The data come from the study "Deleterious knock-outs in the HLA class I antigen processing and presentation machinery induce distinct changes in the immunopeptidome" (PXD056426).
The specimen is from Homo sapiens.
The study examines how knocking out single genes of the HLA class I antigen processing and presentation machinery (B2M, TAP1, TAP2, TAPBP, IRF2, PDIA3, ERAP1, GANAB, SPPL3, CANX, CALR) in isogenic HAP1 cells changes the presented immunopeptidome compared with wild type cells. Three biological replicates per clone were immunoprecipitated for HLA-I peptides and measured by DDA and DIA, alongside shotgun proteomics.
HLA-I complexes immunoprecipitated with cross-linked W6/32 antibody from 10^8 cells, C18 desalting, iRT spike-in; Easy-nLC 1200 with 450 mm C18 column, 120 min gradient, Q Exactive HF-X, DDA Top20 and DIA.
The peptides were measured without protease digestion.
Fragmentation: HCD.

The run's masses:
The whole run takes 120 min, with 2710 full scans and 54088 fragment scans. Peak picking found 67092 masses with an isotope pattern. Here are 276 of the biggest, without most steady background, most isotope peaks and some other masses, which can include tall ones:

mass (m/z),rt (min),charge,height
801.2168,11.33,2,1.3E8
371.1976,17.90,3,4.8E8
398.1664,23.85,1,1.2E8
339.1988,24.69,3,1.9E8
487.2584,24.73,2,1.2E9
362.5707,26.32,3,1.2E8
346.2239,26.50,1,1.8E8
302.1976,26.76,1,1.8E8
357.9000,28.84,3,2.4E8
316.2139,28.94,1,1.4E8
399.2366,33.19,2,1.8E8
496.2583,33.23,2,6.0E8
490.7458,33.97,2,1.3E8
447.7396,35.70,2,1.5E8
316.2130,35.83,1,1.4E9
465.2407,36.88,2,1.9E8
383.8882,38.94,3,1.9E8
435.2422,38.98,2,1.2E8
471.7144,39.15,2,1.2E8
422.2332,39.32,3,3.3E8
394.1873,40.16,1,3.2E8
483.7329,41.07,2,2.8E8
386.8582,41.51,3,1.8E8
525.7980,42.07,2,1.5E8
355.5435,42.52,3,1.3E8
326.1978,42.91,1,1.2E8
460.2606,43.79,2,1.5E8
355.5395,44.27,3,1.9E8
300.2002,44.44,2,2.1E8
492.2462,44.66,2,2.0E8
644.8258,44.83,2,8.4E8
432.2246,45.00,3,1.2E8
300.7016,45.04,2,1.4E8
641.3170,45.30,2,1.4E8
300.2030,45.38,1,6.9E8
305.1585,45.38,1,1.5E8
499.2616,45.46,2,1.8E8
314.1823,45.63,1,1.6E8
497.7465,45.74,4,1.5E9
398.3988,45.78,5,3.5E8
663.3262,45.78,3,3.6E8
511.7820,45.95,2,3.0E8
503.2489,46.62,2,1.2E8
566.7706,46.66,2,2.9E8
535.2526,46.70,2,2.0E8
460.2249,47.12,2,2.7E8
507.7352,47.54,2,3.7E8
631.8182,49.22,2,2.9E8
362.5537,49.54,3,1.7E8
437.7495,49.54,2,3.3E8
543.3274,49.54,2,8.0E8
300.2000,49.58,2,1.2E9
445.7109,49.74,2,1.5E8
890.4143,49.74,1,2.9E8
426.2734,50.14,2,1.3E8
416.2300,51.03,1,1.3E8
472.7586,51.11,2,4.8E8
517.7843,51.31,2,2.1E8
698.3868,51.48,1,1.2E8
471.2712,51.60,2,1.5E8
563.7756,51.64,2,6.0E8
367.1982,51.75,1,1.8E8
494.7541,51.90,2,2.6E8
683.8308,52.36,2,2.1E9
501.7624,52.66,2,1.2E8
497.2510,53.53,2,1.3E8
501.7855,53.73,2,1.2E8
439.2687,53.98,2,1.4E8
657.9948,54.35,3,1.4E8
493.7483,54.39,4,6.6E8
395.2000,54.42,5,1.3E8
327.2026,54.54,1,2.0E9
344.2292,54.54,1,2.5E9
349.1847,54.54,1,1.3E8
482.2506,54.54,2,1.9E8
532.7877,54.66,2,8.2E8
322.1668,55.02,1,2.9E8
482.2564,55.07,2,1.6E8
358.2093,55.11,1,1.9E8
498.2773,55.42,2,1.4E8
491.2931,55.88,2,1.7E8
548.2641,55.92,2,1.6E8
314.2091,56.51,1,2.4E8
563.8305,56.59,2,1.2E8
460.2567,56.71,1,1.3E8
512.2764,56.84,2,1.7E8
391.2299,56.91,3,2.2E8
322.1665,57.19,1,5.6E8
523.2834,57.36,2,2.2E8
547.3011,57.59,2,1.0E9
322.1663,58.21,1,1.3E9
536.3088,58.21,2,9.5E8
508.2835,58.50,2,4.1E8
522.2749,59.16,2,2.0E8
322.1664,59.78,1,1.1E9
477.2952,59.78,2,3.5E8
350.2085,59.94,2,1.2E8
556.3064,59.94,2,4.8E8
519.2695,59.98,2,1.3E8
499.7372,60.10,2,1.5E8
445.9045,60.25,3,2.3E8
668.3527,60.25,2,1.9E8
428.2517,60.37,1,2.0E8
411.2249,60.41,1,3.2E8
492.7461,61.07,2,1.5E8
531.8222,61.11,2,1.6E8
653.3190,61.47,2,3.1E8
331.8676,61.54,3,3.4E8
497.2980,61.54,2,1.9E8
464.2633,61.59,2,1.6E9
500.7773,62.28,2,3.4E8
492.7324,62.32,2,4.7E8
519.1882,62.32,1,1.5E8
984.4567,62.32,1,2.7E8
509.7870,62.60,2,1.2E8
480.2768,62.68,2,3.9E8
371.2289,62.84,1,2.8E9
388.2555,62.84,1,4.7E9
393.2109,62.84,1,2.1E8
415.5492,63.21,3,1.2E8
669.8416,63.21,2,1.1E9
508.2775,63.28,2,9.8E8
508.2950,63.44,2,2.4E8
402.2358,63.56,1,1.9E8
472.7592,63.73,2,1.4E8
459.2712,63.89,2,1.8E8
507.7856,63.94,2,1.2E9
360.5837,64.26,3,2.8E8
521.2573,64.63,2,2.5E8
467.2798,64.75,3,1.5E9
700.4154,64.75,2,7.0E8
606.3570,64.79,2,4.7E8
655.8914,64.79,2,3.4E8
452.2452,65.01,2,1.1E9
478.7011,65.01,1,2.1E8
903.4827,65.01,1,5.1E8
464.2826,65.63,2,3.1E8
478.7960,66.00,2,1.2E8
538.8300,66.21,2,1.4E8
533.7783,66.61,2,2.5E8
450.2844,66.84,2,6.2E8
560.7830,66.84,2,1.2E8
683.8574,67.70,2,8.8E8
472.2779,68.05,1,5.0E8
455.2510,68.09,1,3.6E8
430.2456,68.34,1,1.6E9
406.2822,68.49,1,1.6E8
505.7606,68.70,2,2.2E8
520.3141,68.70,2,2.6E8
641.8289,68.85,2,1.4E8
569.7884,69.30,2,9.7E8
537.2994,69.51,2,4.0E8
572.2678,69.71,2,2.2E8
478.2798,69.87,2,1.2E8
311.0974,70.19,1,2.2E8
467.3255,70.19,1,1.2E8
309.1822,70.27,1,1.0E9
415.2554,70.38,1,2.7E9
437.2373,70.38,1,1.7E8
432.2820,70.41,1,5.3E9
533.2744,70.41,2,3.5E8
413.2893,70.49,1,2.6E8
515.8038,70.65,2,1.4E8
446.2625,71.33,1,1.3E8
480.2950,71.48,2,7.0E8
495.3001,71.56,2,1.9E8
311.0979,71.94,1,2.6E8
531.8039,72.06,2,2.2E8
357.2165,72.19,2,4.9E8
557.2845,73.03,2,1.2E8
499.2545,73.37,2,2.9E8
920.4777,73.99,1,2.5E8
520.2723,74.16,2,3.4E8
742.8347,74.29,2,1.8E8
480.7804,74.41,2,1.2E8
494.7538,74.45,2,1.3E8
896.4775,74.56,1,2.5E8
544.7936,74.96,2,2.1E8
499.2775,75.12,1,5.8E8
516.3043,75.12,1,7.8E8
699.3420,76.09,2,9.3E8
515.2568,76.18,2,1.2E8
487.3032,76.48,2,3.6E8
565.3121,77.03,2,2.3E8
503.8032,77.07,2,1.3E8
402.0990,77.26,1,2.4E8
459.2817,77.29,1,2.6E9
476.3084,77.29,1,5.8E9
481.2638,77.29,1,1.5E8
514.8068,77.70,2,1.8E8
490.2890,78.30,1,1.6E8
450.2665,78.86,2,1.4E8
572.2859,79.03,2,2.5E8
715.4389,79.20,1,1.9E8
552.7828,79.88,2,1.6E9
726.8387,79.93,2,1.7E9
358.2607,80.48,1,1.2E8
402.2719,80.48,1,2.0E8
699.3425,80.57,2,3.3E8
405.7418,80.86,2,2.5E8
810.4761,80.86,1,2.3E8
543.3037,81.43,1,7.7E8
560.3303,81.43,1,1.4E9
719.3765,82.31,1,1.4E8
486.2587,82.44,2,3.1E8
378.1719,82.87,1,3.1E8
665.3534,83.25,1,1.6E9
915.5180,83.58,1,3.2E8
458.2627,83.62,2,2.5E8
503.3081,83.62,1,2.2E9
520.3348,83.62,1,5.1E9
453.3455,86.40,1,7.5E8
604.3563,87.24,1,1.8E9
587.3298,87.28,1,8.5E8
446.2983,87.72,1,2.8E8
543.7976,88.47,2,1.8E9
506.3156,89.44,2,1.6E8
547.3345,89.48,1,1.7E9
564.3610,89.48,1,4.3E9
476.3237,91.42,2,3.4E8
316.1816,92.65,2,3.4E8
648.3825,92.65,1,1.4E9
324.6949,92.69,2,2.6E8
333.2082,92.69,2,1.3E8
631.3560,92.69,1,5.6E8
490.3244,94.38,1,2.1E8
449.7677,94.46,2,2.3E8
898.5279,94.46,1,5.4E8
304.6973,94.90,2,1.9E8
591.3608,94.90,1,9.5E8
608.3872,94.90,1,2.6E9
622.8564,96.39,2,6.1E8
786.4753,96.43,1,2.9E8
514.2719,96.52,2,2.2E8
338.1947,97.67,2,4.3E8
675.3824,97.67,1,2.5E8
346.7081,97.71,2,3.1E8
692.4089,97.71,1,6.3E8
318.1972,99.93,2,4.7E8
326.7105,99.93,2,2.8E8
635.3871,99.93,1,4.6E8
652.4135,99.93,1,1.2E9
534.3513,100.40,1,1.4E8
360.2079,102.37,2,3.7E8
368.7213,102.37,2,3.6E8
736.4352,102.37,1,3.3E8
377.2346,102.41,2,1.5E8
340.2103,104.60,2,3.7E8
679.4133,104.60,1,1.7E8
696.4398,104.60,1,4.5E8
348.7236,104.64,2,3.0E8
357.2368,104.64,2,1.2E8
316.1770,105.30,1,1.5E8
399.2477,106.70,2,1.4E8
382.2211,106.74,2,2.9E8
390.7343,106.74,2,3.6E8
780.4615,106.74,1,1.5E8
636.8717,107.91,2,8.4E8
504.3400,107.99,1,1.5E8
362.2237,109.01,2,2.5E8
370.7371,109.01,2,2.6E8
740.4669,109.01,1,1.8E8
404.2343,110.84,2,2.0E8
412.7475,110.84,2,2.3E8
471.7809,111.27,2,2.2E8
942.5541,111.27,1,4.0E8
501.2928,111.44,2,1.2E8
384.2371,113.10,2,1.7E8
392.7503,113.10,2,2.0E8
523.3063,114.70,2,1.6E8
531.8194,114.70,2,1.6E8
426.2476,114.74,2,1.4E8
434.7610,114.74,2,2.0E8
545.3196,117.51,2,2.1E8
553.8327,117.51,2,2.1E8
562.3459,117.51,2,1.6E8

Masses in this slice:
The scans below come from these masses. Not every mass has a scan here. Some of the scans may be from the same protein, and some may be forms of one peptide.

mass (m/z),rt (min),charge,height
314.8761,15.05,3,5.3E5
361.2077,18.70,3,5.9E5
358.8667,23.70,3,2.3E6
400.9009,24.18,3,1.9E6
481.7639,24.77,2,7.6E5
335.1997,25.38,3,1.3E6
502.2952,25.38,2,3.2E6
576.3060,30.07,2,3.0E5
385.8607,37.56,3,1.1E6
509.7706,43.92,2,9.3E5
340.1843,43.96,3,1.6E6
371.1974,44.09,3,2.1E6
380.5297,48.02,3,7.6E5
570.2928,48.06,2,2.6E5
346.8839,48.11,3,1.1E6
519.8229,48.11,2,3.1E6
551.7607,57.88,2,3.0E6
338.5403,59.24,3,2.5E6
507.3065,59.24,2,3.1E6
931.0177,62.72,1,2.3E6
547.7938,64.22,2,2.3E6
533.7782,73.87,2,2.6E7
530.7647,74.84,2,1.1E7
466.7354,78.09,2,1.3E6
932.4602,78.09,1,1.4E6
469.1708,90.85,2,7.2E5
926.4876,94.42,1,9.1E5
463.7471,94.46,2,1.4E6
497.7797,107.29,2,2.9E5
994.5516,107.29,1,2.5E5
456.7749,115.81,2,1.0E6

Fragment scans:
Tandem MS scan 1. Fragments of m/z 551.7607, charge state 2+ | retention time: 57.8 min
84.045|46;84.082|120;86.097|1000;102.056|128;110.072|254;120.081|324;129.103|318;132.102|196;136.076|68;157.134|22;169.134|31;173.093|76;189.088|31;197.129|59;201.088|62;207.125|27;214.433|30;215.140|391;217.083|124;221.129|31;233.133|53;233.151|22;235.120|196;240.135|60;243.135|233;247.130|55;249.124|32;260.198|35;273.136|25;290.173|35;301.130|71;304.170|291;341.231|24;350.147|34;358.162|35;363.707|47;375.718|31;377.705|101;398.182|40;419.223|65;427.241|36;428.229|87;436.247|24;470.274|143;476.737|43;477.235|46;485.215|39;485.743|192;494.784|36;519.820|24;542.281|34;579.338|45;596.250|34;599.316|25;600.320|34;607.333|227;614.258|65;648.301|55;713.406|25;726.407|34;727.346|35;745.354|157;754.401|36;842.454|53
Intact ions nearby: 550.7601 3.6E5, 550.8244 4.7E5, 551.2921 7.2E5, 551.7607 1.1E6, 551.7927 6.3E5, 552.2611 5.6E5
Ranked matches: {"LEDPHYSEL": 0.98}
Source protein: BCL-6 corepressor (BCOR, Q6W2J9)
Peak assignments: imm. E-H2O at 84.05, imm. L/I at 86.10, imm. E at 102.06, imm. H at 110.07, y1 at 132.10, imm. Y at 136.08, a2 at 215.14, b2 at 243.14, internal DPH at 350.15, b3 at 358.16, internal PHY at 398.18, internal PHYS at 485.22, internal PHYSE at 614.26, y5 at 648.30, y6-H2O at 727.35, y6 at 745.35

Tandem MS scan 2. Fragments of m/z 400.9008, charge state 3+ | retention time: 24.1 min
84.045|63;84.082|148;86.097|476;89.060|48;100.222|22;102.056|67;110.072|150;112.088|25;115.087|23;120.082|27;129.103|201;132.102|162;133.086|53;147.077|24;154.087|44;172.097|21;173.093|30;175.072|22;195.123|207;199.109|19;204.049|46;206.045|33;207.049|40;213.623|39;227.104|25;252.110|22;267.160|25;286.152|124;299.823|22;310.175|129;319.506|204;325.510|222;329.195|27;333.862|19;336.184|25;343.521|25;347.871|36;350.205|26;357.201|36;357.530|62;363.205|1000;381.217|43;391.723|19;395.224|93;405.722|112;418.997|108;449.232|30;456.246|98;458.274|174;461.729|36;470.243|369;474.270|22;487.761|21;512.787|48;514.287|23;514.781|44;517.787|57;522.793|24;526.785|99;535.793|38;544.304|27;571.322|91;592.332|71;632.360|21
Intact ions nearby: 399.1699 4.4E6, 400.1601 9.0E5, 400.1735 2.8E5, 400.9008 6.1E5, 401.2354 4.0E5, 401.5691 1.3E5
Ranked matches: {"RETRRQELL": 0.85, "something else": 0.15}
Source protein: tRNA-splicing endonuclease subunit Sen34 (TSEN34, Q9BSV6)
Peak assignments: imm. E-H2O at 84.05, imm. L/I at 86.10, imm. E at 102.06, imm. R-NH3 at 112.09, y1 at 132.10, b2 at 286.15, b5^2 at 350.21, precursor-NH3^3 at 395.22, b6-NH3^2 at 405.72, y7^2 at 458.27, b7-NH3^2 at 470.24, y8-NH3^2 at 514.29, y8^2 at 522.79, b8-NH3^2 at 526.79

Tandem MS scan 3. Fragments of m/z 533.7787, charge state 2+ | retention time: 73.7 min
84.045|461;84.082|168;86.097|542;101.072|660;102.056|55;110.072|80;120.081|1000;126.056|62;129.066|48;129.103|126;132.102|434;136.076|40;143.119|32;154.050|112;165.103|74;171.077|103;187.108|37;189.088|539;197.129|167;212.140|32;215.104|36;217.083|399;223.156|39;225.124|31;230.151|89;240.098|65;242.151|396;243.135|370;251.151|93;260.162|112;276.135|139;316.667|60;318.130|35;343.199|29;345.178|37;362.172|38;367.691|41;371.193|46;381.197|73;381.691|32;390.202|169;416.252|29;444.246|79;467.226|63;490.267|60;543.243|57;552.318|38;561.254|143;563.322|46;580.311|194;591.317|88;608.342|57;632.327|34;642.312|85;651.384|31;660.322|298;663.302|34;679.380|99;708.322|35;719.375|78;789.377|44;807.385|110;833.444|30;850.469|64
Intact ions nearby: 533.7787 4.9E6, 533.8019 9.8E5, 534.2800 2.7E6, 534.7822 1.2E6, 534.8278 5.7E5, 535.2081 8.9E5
Ranked matches: {"SETKDVFQL": 0.99}
Source protein: Meiotic nuclear division protein 1 homolog (MND1, Q9BWT6)
Peak assignments: imm. E-H2O at 84.05, imm. K-NH3 at 84.08, imm. L/I at 86.10, imm. Q at 101.07, imm. E at 102.06, imm. F at 120.08, y1 at 132.10, a2 at 189.09, internal TK-H2O at 212.14, b4-NH3^2 at 215.10, b2 at 217.08, internal TK at 230.15, y2-H2O at 242.15, y2-NH3 at 243.14, y2 at 260.16, internal FQ at 276.14, b3 at 318.13, internal KDV at 343.20, internal TKD at 345.18, internal DVF at 362.17, y3-NH3 at 390.20, internal TKDV at 444.25, internal KDVF at 490.27, b5-H2O at 543.24, b5 at 561.25, a6 at 632.33, b6-H2O at 642.31, b6 at 660.32, b7-H2O at 789.38, b7 at 807.39, y7-NH3 at 833.44, y7 at 850.47

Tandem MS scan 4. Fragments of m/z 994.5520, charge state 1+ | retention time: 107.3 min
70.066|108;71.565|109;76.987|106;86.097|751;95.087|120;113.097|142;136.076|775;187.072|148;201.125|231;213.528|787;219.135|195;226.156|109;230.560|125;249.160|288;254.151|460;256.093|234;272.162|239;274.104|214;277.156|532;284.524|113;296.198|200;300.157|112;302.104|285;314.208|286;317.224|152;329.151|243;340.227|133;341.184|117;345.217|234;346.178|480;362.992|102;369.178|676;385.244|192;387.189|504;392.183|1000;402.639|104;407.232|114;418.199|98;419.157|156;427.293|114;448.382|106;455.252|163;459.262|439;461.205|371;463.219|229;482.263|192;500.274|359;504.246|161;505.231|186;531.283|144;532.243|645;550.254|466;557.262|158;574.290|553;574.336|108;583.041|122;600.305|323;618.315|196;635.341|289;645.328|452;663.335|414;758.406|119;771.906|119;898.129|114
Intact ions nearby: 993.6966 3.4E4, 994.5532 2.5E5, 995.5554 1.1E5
Ranked matches: {"YLDASLITV": 0.95}
Source protein: ATP-dependent RNA helicase DHX8 (DHX8, Q14562)
Peak assignments: imm. L/I at 86.10, imm. Y at 136.08, y2-H2O at 201.13, y2 at 219.14, a2 at 249.16, internal ASL-H2O at 254.15, internal DAS-H2O at 256.09, internal ASL at 272.16, internal DAS at 274.10, b2 at 277.16, internal LDA at 300.16, y3-H2O at 314.21, internal ASLI at 385.24, internal LDAS at 387.19, b3 at 392.18, y4-H2O at 427.29, b4 at 463.22, b5-H2O at 532.24, b5 at 550.25, a6 at 635.34, b6-H2O at 645.33, b6 at 663.34, b7-H2O at 758.41

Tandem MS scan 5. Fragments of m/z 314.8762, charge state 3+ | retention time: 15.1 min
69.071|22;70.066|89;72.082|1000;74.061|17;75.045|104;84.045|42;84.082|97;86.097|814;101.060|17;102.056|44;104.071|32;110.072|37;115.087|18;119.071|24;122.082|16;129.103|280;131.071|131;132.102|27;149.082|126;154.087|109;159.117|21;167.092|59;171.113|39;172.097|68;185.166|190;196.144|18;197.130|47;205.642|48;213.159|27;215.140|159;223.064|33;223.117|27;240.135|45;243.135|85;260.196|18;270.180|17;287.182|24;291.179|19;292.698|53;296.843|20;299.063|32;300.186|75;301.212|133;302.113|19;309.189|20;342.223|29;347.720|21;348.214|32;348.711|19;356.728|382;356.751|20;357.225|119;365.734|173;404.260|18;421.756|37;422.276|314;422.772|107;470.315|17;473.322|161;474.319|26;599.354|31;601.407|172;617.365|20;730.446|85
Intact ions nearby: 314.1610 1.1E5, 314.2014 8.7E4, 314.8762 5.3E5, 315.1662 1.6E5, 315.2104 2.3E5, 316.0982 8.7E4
Ranked matches: {"VIEKGRKL": 0.90}
Peak assignments: imm. V at 72.08, imm. E-H2O at 84.05, imm. K-NH3 at 84.08, imm. L/I at 86.10, imm. E at 102.06, y1 at 132.10, a2 at 185.17, b2 at 213.16, internal IE-CO at 215.14, internal IE at 243.14, y2 at 260.20, y5-NH3^2 at 292.70, y5^2 at 301.21, internal KGR at 342.22, y6-H2O^2 at 356.73, y6-NH3^2 at 357.23, y6^2 at 365.73, y7^2 at 422.28, y4 at 473.32, y5 at 601.41, y6 at 730.45

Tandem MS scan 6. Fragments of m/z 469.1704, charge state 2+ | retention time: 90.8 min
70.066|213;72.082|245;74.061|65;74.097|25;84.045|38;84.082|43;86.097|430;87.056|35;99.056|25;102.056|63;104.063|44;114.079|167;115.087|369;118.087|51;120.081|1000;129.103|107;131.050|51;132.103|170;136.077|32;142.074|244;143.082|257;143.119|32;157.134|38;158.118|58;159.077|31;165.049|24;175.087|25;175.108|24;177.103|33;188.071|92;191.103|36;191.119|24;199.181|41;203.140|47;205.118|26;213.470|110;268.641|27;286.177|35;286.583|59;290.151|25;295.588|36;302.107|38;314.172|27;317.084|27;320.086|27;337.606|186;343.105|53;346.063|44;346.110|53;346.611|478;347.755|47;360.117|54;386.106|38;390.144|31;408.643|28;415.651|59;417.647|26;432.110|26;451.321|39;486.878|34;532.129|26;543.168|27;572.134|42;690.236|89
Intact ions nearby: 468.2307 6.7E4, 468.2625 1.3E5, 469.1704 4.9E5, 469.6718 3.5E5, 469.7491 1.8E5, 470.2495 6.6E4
Ranked matches: no reliable match

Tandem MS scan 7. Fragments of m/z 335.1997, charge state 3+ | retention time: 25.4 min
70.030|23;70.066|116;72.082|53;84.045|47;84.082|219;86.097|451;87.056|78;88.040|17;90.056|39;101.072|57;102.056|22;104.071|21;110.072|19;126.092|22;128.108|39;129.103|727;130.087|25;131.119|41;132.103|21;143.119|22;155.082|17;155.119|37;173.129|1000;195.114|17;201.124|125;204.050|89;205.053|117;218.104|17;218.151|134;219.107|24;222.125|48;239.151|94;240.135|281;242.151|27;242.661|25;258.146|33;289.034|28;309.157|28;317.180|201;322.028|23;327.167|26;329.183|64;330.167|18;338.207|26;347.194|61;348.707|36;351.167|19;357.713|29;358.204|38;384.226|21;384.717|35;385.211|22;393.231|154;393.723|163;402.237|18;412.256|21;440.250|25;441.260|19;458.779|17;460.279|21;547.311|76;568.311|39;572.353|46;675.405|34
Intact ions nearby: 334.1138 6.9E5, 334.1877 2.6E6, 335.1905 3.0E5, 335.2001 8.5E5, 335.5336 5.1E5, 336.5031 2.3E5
Ranked matches: {"SLQKSIEKA": 0.99}
Source protein: Meiotic nuclear division protein 1 homolog (MND1, Q9BWT6)
Peak assignments: imm. E-H2O at 84.05, imm. K-NH3 at 84.08, imm. L/I at 86.10, y1 at 90.06, imm. Q at 101.07, imm. E at 102.06, a2 at 173.13, b2 at 201.12, y2 at 218.15, internal EK-H2O at 240.14, internal LQ at 242.15, internal EK at 258.15, b3 at 329.18, y3-NH3 at 330.17, y6^2 at 338.21, y3 at 347.19, b7-H2O^2 at 384.72, b7-NH3^2 at 385.21, y7-H2O^2 at 393.23, b7^2 at 393.72, y7^2 at 402.24, b4-NH3 at 440.25, y8^2 at 458.78, y4 at 460.28, y5 at 547.31, y6 at 675.41

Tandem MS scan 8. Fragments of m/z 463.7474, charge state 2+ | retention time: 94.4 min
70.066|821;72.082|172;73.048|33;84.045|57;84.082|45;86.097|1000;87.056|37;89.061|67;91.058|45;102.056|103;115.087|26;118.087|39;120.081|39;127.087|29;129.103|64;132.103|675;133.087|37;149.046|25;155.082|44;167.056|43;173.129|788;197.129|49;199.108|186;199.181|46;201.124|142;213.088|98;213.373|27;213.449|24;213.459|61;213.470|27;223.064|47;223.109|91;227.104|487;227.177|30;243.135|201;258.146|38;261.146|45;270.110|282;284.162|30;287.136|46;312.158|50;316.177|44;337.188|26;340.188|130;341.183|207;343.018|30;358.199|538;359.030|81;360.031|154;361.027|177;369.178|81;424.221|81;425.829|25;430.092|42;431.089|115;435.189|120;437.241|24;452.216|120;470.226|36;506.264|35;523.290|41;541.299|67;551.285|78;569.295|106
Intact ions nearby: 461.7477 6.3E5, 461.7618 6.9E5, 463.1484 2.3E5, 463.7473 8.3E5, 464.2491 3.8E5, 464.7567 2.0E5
Ranked matches: {"SLGPDVPEL": 0.99}
Source protein: ATP-dependent RNA helicase DHX8 (DHX8, Q14562)
Peak assignments: imm. P at 70.07, imm. V at 72.08, imm. E-H2O at 84.05, imm. L/I at 86.10, imm. E at 102.06, internal GP-CO at 127.09, y1 at 132.10, internal GP at 155.08, a2 at 173.13, internal VP at 197.13, internal PE-CO at 199.11, b2 at 201.12, internal PD at 213.09, internal PE at 227.10, y2-H2O at 243.14, b3 at 258.15, y2 at 261.15, internal GPD at 270.11, internal PDV at 312.16, b4-H2O at 337.19, y3-H2O at 340.19, y3 at 358.20, internal GPDV at 369.18, b5-H2O at 452.22, b5 at 470.23, a6 at 541.30, b6-H2O at 551.29, b6 at 569.30

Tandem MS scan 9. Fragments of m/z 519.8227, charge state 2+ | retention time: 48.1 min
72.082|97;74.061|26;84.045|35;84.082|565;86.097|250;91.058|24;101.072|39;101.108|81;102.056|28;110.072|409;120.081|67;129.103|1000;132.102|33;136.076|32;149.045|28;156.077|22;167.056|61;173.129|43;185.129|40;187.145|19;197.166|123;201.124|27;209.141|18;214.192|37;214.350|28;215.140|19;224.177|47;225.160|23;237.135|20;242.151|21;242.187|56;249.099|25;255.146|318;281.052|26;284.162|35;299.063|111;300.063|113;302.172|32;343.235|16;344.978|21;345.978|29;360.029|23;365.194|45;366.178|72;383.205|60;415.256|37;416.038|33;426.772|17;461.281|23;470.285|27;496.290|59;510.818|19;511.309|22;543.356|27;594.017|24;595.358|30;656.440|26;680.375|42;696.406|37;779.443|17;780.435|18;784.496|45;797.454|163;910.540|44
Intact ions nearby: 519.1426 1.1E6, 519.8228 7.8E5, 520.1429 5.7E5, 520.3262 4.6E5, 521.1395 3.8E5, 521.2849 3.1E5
Ranked matches: {"KITTVIQHV": 0.99}
Source protein: Centromere protein H (CENPH, Q9H3R5)
Peak assignments: imm. V at 72.08, imm. T at 74.06, imm. Q-NH3 at 84.05, imm. K-NH3 at 84.08, imm. L/I at 86.10, imm. Q at 101.07, a1 at 101.11, imm. H at 110.07, internal TV-CO at 173.13, internal IT-CO at 187.15, internal TV at 201.12, a2 at 214.19, internal IT at 215.14, b2-H2O at 224.18, b2-NH3 at 225.16, y2-H2O at 237.14, internal IQ at 242.15, b2 at 242.19, y2 at 255.15, internal TTV-H2O at 284.16, internal TTV at 302.17, b3 at 343.24, y3-H2O at 365.19, y3-NH3 at 366.18, y3 at 383.21, internal ITTV at 415.26, b8^2 at 461.28, y4 at 496.29, precursor-H2O^2 at 510.82, precursor-NH3^2 at 511.31, b5 at 543.36, y5 at 595.36, b6 at 656.44, y6 at 696.41, y7-H2O at 779.44, y7-NH3 at 780.44, b7 at 784.50, y7 at 797.45, y8 at 910.54

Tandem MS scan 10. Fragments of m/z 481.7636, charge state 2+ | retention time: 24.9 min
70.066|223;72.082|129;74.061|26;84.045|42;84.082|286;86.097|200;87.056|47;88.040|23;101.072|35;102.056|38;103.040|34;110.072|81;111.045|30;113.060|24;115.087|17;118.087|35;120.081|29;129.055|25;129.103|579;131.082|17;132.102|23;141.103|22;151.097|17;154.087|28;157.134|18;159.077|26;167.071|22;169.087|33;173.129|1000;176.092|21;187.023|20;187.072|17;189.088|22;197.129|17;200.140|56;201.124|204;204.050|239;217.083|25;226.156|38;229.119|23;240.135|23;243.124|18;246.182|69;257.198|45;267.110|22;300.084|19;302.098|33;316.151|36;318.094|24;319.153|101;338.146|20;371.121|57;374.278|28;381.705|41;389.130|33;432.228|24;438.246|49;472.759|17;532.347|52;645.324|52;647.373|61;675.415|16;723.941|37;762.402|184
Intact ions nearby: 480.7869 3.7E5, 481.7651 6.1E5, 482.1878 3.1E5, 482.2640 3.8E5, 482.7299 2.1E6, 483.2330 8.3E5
Ranked matches: {"SLDDSAKKV": 0.99}
Source protein: Signal peptidase complex subunit 2 (SPCS2, Q15005)
Peak assignments: imm. V at 72.08, imm. K-NH3 at 84.08, imm. L/I at 86.10, imm. D at 88.04, y1 at 118.09, internal SA-CO at 131.08, internal SA at 159.08, a2 at 173.13, internal AK at 200.14, b2 at 201.12, internal LD at 229.12, y2 at 246.18, internal KK at 257.20, internal DDS-H2O at 300.08, b3 at 316.15, internal DDS at 318.09, y3 at 374.28, y7^2 at 381.71, internal DDSA at 389.13, y8^2 at 438.25, precursor-H2O^2 at 472.76, y5 at 532.35, y6 at 647.37, y7 at 762.40

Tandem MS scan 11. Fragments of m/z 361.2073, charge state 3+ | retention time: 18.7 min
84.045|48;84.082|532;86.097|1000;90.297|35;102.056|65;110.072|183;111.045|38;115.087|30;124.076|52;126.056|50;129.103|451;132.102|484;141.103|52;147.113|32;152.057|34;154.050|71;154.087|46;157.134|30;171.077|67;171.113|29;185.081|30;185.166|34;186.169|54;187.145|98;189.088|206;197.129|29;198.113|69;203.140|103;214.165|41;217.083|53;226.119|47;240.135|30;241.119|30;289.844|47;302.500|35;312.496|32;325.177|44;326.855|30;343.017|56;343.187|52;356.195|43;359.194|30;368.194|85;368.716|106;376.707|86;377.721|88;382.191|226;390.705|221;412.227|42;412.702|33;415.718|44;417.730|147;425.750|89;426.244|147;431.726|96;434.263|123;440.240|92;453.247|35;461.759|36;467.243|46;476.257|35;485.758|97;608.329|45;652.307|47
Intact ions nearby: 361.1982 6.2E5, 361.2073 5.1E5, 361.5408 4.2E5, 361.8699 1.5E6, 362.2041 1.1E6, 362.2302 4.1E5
Ranked matches: {"KEKEQHVAL": 0.90}
Source protein: Cyclin-dependent kinase 13 (CDK13, Q14004)
Peak assignments: imm. E-H2O at 84.05, imm. K-NH3 at 84.08, imm. L/I at 86.10, imm. E at 102.06, imm. H at 110.07, y1 at 132.10, y2 at 203.14, b2-H2O at 240.14, b2-NH3 at 241.12, b6-NH3^2 at 382.19, b6^2 at 390.71, b7-NH3^2 at 431.73, b7^2 at 440.24, b8-NH3^2 at 467.24

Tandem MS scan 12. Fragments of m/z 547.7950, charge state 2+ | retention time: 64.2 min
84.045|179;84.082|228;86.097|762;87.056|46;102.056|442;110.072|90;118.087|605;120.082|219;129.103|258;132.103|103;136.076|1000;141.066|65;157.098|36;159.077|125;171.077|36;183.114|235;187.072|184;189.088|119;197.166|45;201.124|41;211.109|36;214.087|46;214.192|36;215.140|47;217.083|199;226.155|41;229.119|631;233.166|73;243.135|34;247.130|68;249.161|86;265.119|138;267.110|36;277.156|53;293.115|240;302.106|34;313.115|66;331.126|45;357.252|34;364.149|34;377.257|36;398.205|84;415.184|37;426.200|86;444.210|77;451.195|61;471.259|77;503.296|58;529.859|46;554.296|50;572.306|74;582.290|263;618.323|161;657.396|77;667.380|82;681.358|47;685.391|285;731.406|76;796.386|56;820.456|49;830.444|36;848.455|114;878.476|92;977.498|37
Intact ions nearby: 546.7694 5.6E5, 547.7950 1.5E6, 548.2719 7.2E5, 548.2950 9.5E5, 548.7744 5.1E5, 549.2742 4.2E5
Ranked matches: {"KINDTIYEV": 0.99}
Source protein: Helicase POLQ-like (HELQ, Q8TDG4)
Peak assignments: imm. E-H2O at 84.05, imm. K-NH3 at 84.08, imm. L/I at 86.10, imm. N at 87.06, imm. E at 102.06, y1 at 118.09, imm. Y at 136.08, internal DT-CO at 189.09, a2 at 214.19, internal TI at 215.14, internal DT at 217.08, y2-H2O at 229.12, y2 at 247.13, internal IY-CO at 249.16, internal YE-CO at 265.12, internal IY at 277.16, internal YE at 293.12, internal NDT-H2O at 313.12, internal NDT at 331.13, internal INDT at 444.21, b4 at 471.26, b5-H2O at 554.30, b5 at 572.31, a6 at 657.40, b6-H2O at 667.38, b6 at 685.39, a7 at 820.46, b7-H2O at 830.44, b7 at 848.46, b8 at 977.50
Probable second peptide in the scan: GEIDVPSHEL (2+, m/z 548.27): y1 at 132.10, b2 at 187.07, y3 at 398.21, b4 at 415.18, y5 at 582.29, y6 at 681.36, y7 at 796.39

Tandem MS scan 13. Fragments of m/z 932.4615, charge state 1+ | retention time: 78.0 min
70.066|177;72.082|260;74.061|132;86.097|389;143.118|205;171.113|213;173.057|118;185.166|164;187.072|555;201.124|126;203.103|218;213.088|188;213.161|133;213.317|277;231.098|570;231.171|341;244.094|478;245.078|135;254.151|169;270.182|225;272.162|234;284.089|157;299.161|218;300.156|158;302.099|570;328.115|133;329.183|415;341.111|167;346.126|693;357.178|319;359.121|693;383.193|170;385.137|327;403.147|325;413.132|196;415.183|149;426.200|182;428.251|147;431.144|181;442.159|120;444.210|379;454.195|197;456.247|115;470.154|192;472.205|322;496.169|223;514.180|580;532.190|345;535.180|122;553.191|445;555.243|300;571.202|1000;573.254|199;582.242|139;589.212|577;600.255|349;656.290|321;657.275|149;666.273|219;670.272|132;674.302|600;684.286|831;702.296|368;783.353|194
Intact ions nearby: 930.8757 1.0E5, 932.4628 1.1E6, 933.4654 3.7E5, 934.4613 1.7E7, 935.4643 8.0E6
Ranked matches: {"TEDGEGIVI": 0.99}
Source protein: Forkhead box protein K2 (FOXK2, Q01167)
Peak assignments: imm. V at 72.08, a1 at 74.06, imm. L/I at 86.10, a2 at 203.10, y2-H2O at 213.16, b2 at 231.10, y2 at 231.17, internal GEG at 244.09, internal GIV at 270.18, internal EDG-H2O at 284.09, internal EGI at 300.16, internal EDG at 302.10, b3 at 346.13, internal GEGI at 357.18, internal DGEG at 359.12, b4-H2O at 385.14, b4 at 403.15, internal EDGE at 431.14, b5-H2O at 514.18, b5 at 532.19, b6-H2O at 571.20, b6 at 589.21, a7 at 674.30, b7-H2O at 684.29, b7 at 702.30, b8-H2O at 783.35

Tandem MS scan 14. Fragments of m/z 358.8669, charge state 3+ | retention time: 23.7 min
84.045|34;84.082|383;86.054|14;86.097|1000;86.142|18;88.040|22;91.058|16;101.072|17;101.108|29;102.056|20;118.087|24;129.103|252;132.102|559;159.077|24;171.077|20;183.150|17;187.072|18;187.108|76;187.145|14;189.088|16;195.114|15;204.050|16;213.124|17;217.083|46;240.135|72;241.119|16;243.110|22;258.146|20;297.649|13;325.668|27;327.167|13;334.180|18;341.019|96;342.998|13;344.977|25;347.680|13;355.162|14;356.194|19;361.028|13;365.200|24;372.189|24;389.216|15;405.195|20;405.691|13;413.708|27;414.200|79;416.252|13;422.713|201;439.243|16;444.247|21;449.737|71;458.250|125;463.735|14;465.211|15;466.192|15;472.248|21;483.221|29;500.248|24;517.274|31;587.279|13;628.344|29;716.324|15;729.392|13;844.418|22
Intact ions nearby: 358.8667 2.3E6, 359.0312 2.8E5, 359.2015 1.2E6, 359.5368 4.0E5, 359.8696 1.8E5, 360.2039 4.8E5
Ranked matches: {"KENQKTDVL": 0.99}
Source protein: BCL-6 corepressor (BCOR, Q6W2J9)
Peak assignments: imm. E-H2O at 84.05, imm. K-NH3 at 84.08, imm. L/I at 86.10, imm. D at 88.04, imm. Q at 101.07, a1 at 101.11, imm. E at 102.06, y1 at 132.10, internal TD-CO at 189.09, internal TD at 217.08, b2-H2O at 240.14, b2-NH3 at 241.12, internal NQ at 243.11, b2 at 258.15, b3-NH3 at 355.16, b6-H2O^2 at 356.19, b6^2 at 365.20, b3 at 372.19, b7-H2O^2 at 413.71, b7-NH3^2 at 414.20, b7^2 at 422.71, internal KTDV at 444.25, b8-NH3^2 at 463.74, b8^2 at 472.25, b4-NH3 at 483.22, b4 at 500.25, b5 at 628.34, b6 at 729.39, b7 at 844.42

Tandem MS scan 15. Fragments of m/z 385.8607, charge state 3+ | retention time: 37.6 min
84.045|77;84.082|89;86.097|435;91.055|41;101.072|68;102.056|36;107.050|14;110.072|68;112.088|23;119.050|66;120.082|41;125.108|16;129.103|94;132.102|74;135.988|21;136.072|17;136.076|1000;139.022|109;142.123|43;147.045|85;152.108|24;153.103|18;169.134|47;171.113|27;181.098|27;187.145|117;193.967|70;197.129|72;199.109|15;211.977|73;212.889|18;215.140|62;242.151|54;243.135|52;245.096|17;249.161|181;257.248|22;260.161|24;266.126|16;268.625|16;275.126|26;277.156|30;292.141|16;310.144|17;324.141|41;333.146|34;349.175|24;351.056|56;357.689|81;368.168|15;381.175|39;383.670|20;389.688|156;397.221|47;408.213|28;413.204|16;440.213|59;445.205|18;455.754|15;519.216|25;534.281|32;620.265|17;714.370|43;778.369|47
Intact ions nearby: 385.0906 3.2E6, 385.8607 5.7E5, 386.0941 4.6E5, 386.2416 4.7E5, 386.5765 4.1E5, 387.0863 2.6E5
Ranked matches: {"YLTPM(ox)HHQL": 0.99}
Source protein: Homeobox protein OTX2 (OTX2, P32243)
Peak assignments: imm. Q-NH3 at 84.05, imm. L/I at 86.10, imm. Q at 101.07, imm. H at 110.07, y1 at 132.10, imm. Y at 136.08, internal TP-CO at 171.11, internal TP-H2O at 181.10, internal LT-CO at 187.15, internal LT-H2O at 197.13, internal TP at 199.11, internal LT at 215.14, y2-H2O at 242.15, y2-NH3 at 243.14, internal PM(ox) at 245.10, a2 at 249.16, y2 at 260.16, internal HQ at 266.13, internal HH at 275.13, b2 at 277.16, y6-CH4SO^2 at 357.69, y6-NH3^2 at 381.18, y6^2 at 389.69, y3 at 397.22, y7-CH4SO^2 at 408.21, y7^2 at 440.21, internal PM(ox)HH at 519.22, y4 at 534.28, y6-CH4SO at 714.37, y6 at 778.37

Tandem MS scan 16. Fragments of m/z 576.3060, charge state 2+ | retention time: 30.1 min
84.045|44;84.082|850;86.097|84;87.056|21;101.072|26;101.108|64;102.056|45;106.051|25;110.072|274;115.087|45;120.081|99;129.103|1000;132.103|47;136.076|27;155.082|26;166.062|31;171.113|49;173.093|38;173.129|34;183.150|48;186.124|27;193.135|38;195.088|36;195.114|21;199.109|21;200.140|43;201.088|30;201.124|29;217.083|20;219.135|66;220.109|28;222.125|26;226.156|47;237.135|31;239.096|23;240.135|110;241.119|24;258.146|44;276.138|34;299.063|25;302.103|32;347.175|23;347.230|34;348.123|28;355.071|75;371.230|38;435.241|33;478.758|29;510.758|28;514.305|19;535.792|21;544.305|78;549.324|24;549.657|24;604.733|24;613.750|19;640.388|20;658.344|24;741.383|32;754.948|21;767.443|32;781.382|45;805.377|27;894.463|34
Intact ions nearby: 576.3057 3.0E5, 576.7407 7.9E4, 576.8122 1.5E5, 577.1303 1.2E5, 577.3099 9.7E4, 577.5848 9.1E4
Ranked matches: {"KEISEAM(ox)KSL": 0.99}
Source protein: Kinetochore-associated protein NSL1 homolog (NSL1, Q96IY1)
Peak assignments: imm. E-H2O at 84.05, imm. K-NH3 at 84.08, imm. L/I at 86.10, a1 at 101.11, imm. E at 102.06, y1 at 132.10, y2-H2O at 201.12, y2 at 219.14, b2-H2O at 240.14, b2-NH3 at 241.12, b2 at 258.15, y3 at 347.23, b3 at 371.23, b9^2 at 510.76, precursor-CH4SO^2 at 544.31, b6 at 658.34, b7-CH4SO at 741.38, y7 at 781.38, b7 at 805.38, y8 at 894.46

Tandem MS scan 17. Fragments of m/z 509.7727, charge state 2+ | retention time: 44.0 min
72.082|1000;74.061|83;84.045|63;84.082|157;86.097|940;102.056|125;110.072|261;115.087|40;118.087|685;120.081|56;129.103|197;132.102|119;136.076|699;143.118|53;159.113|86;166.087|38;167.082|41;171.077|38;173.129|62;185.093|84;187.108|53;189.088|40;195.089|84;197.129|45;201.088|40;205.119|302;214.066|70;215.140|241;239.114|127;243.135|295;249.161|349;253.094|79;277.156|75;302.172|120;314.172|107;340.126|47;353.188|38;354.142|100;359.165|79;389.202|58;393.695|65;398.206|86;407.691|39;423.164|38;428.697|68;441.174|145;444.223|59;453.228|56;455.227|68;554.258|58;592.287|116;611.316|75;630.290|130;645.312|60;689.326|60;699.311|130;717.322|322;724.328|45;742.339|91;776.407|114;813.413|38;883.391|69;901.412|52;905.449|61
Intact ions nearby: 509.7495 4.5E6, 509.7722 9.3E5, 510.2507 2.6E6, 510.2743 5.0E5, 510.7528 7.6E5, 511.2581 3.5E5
Ranked matches: {"IEALHGHEL": 0.99}
Source protein: RNA-binding protein 14 (RBM14, Q96PK6)
Peak assignments: imm. E-H2O at 84.05, imm. L/I at 86.10, imm. E at 102.06, imm. H at 110.07, y1 at 132.10, a2 at 215.14, b2 at 243.14, b3 at 314.17, y6^2 at 353.19, y3 at 398.21, b8^2 at 444.22, y8^2 at 453.23, y4 at 455.23, y5 at 592.29, y7 at 776.41, y8 at 905.45
Probable second peptide in the scan: YLTHDSPSV (2+, m/z 509.75): y1 at 118.09, y2 at 205.12, b2 at 277.16, y3 at 302.17, y4 at 389.20, b5 at 630.29, b6 at 717.32, y7 at 742.34, b8 at 901.41

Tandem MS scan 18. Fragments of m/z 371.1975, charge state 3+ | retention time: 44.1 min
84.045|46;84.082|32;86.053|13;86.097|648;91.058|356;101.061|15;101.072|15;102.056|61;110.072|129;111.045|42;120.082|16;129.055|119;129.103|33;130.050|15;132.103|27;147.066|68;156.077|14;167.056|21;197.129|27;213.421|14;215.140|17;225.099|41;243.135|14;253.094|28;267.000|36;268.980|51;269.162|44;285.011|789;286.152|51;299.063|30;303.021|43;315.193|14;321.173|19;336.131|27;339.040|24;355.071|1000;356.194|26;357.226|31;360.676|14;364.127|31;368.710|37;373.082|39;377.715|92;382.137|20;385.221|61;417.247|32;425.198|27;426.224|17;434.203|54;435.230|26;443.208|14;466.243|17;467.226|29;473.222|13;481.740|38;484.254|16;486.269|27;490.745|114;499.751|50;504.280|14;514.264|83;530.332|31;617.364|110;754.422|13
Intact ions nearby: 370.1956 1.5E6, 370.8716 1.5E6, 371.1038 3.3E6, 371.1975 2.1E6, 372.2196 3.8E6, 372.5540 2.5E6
Ranked matches: {"IEDHSIREL": 0.99}
Source protein: Phosphoinositide 3-kinase regulatory subunit 4 (PIK3R4, Q99570)
Peak assignments: imm. E-H2O at 84.05, imm. L/I at 86.10, imm. E at 102.06, imm. H at 110.07, y1 at 132.10, a2 at 215.14, b2 at 243.14, internal SIR at 357.23, internal EDH-H2O at 364.13, y6-H2O^2 at 368.71, y6^2 at 377.72, internal EDH at 382.14, y3 at 417.25, b7^2 at 426.22, y7^2 at 435.23, b8-H2O^2 at 481.74, internal SIRE at 486.27, b8^2 at 490.75, y8^2 at 499.75, y4 at 530.33, y5 at 617.36, y6 at 754.42

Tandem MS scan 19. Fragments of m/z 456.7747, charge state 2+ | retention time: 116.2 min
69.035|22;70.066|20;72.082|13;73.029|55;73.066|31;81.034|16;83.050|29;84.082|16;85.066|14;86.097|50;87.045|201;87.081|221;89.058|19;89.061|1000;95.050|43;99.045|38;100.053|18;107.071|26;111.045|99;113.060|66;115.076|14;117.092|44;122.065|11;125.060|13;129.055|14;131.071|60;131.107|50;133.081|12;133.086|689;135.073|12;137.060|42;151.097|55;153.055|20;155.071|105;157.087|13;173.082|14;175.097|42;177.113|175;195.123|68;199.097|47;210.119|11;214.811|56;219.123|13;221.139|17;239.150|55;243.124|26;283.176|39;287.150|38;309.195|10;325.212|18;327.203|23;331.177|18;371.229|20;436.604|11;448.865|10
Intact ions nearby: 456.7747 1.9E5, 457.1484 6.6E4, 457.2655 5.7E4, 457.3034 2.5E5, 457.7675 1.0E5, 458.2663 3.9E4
Ranked matches: unknown

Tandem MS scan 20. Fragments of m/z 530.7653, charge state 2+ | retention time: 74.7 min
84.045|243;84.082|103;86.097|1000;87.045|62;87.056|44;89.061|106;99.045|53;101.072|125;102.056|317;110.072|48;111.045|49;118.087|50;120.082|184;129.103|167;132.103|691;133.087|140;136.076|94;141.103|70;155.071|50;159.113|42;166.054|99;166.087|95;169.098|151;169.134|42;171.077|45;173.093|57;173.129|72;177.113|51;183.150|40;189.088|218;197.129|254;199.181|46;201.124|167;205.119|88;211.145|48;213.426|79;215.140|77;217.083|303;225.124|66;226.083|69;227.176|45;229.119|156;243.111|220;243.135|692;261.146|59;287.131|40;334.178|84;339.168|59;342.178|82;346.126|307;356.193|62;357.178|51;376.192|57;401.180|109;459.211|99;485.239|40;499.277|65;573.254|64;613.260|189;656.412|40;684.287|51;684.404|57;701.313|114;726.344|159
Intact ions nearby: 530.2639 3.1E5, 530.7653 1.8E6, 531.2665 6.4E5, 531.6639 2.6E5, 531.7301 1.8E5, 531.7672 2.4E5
Ranked matches: {"SEEINQVEL": 0.99}
Source protein: SH3 domain-binding protein 5-like (SH3BP5L, Q7L8J4)
Peak assignments: imm. E-H2O at 84.05, imm. L/I at 86.10, imm. N at 87.06, imm. Q at 101.07, imm. E at 102.06, y1 at 132.10, a2 at 189.09, internal VE-CO at 201.12, b2 at 217.08, internal VE at 229.12, internal NQ at 243.11, y2-H2O at 243.14, y2 at 261.15, internal EIN-H2O at 339.17, internal NQV at 342.18, b3 at 346.13, internal INQ at 356.19, internal EIN at 357.18, b4 at 459.21, internal EINQ at 485.24, b5 at 573.25, b6-NH3 at 684.29, b6 at 701.31

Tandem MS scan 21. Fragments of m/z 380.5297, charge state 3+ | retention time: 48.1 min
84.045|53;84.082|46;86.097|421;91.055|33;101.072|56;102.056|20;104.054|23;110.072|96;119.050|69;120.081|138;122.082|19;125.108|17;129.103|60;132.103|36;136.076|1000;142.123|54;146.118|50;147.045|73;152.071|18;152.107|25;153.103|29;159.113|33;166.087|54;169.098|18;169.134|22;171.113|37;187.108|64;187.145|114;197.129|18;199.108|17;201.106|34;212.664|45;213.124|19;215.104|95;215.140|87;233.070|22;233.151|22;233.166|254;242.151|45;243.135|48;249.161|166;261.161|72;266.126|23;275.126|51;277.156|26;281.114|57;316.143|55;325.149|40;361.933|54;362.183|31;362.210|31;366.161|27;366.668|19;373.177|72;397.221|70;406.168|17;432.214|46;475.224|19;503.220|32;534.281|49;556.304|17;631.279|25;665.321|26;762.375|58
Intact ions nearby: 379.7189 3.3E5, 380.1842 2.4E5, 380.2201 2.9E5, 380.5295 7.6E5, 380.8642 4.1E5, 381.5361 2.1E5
Relative to scan 15, this peptide measures about 15.99 Da lighter. Recurring here: scan 15's b2, y1, y3 and y4. Shifted by that mass, divided by the ion's charge: that scan's y6 to 762.38, y7^2 to 432.21.
Ranked matches: {"YLTPMHHQL": 0.99}
Source protein: Homeobox protein OTX2 (OTX2, P32243)
Peak assignments: imm. Q-NH3 at 84.05, imm. L/I at 86.10, imm. Q at 101.07, imm. M at 104.05, imm. H at 110.07, y1 at 132.10, imm. Y at 136.08, internal TP-CO at 171.11, internal LT-CO at 187.15, internal LT-H2O at 197.13, internal TP at 199.11, internal LT at 215.14, y2-H2O at 242.15, y2-NH3 at 243.14, a2 at 249.16, internal HQ at 266.13, internal HH at 275.13, b2 at 277.16, internal PMH at 366.16, y6-NH3^2 at 373.18, y3 at 397.22, internal MHH at 406.17, y7^2 at 432.21, internal PMHH at 503.22, y4 at 534.28, internal PMHHQ at 631.28, y5 at 665.32, y6 at 762.38

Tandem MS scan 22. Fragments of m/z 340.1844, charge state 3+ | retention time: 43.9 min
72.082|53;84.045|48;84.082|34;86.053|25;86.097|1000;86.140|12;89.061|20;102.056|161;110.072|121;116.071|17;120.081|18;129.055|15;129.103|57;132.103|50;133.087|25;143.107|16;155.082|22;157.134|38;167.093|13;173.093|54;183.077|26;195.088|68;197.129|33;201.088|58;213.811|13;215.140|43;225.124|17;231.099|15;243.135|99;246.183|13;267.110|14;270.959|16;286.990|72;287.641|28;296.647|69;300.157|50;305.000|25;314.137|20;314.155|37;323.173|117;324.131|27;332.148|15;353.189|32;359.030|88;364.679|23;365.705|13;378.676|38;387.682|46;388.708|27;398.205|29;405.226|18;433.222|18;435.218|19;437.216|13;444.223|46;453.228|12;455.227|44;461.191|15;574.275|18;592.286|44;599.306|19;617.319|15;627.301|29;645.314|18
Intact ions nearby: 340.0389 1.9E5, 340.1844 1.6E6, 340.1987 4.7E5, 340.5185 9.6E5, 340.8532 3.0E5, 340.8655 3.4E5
The same neutral mass as scan 17, in a different charge state and at about the same time. The peaks in common include scan 17's b2, b8^2, y1, y3, y4, y5, y6^2 and y8^2.
Ranked matches: {"IEALHGHEL": 0.99}
Source protein: RNA-binding protein 14 (RBM14, Q96PK6)
Peak assignments: imm. E-H2O at 84.05, imm. L/I at 86.10, imm. E at 102.06, imm. H at 110.07, y1 at 132.10, internal HG-CO at 167.09, internal EA-CO at 173.09, internal EA-H2O at 183.08, internal HG at 195.09, internal EA at 201.09, a2 at 215.14, b2-H2O at 225.12, b2 at 243.14, internal HE at 267.11, y5-H2O^2 at 287.64, y5^2 at 296.65, internal GHE at 324.13, internal HGH at 332.15, y6^2 at 353.19, y7^2 at 388.71, y3 at 398.21, b8-H2O^2 at 435.22, y4-H2O at 437.22, b8^2 at 444.22, y8^2 at 453.23, y4 at 455.23, internal HGHE at 461.19, y5-H2O at 574.28, y5 at 592.29

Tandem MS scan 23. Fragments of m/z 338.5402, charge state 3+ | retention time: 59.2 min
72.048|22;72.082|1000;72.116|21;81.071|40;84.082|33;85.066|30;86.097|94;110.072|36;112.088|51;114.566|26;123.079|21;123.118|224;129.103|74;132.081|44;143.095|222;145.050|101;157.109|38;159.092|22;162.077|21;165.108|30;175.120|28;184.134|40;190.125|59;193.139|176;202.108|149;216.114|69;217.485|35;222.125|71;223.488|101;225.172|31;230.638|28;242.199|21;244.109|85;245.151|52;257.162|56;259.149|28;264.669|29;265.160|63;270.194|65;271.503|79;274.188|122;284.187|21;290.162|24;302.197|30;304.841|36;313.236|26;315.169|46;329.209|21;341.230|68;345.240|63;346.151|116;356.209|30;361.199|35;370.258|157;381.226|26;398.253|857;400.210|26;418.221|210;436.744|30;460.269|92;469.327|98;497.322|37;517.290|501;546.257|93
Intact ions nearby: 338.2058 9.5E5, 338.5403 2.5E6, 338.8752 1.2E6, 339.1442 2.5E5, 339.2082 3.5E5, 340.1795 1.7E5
Ranked matches: {"RLAGVGWRV": 0.99}
Source protein: COMM domain-containing protein 4 (COMMD4, Q9H0A8)
Peak assignments: imm. V at 72.08, imm. L/I at 86.10, imm. R-NH3 at 112.09, imm. W at 159.09, internal GW-CO at 216.11, y3-NH3^2 at 222.13, y3^2 at 230.64, a2 at 242.20, internal GW at 244.11, y2-NH3 at 257.16, y4^2 at 259.15, b2 at 270.19, y2 at 274.19, a3 at 313.24, b3 at 341.23, a4 at 370.26, b4-NH3 at 381.23, b4 at 398.25, internal GWR at 400.21, y3 at 460.27, a5 at 469.33, b5 at 497.32, y4 at 517.29

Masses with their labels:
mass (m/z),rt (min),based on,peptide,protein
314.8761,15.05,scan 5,VIEKGRKL,-
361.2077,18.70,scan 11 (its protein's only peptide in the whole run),KEKEQHVAL,CDK13 (rests on one peptide)
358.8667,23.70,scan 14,KENQKTDVL,BCOR
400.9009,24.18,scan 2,RETRRQELL,TSEN34
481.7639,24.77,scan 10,SLDDSAKKV,SPCS2
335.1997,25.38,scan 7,SLQKSIEKA,MND1
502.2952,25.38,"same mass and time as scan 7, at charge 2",SLQKSIEKA,MND1
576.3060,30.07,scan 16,KEISEAM(ox)KSL,NSL1
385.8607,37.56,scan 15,YLTPM(ox)HHQL,OTX2
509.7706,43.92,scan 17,IEALHGHEL,RBM14
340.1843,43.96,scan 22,IEALHGHEL,RBM14
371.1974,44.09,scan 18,IEDHSIREL,PIK3R4
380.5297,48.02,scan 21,YLTPMHHQL,OTX2
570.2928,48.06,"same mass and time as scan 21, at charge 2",YLTPMHHQL,OTX2
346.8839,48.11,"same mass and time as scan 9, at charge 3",KITTVIQHV,CENPH
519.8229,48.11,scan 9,KITTVIQHV,CENPH
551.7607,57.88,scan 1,LEDPHYSEL,BCOR
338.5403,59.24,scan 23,RLAGVGWRV,COMMD4
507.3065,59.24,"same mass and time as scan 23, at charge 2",RLAGVGWRV,COMMD4
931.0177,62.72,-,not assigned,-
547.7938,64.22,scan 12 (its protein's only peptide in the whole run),KINDTIYEV,HELQ (rests on one peptide)
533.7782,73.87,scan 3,SETKDVFQL,MND1
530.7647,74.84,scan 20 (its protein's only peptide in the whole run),SEEINQVEL,SH3BP5L (rests on one peptide)
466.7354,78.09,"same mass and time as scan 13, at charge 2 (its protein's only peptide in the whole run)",TEDGEGIVI,FOXK2 (rests on one peptide)
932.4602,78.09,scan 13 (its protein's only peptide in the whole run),TEDGEGIVI,FOXK2 (rests on one peptide)
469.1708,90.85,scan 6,not assigned,-
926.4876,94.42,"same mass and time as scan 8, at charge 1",SLGPDVPEL,DHX8
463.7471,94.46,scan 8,SLGPDVPEL,DHX8
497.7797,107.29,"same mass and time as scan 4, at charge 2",YLDASLITV,DHX8
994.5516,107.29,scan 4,YLDASLITV,DHX8
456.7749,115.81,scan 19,not assigned,-

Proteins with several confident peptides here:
- Scans 1 and 14: 2 peptides of BCL-6 corepressor (BCOR, Q6W2J9). These scans cover residues 1183-1191 and 1325-1333 of its 1755 residues.
- Scans 3 and 7: 2 peptides of Meiotic nuclear division protein 1 homolog (MND1, Q9BWT6). These scans cover residues 21-29 and 102-110 of its 205 residues.
- Scans 4 and 8: 2 peptides of ATP-dependent RNA helicase DHX8 (DHX8, Q14562). These scans cover residues 756-764 and 799-807 of its 1220 residues.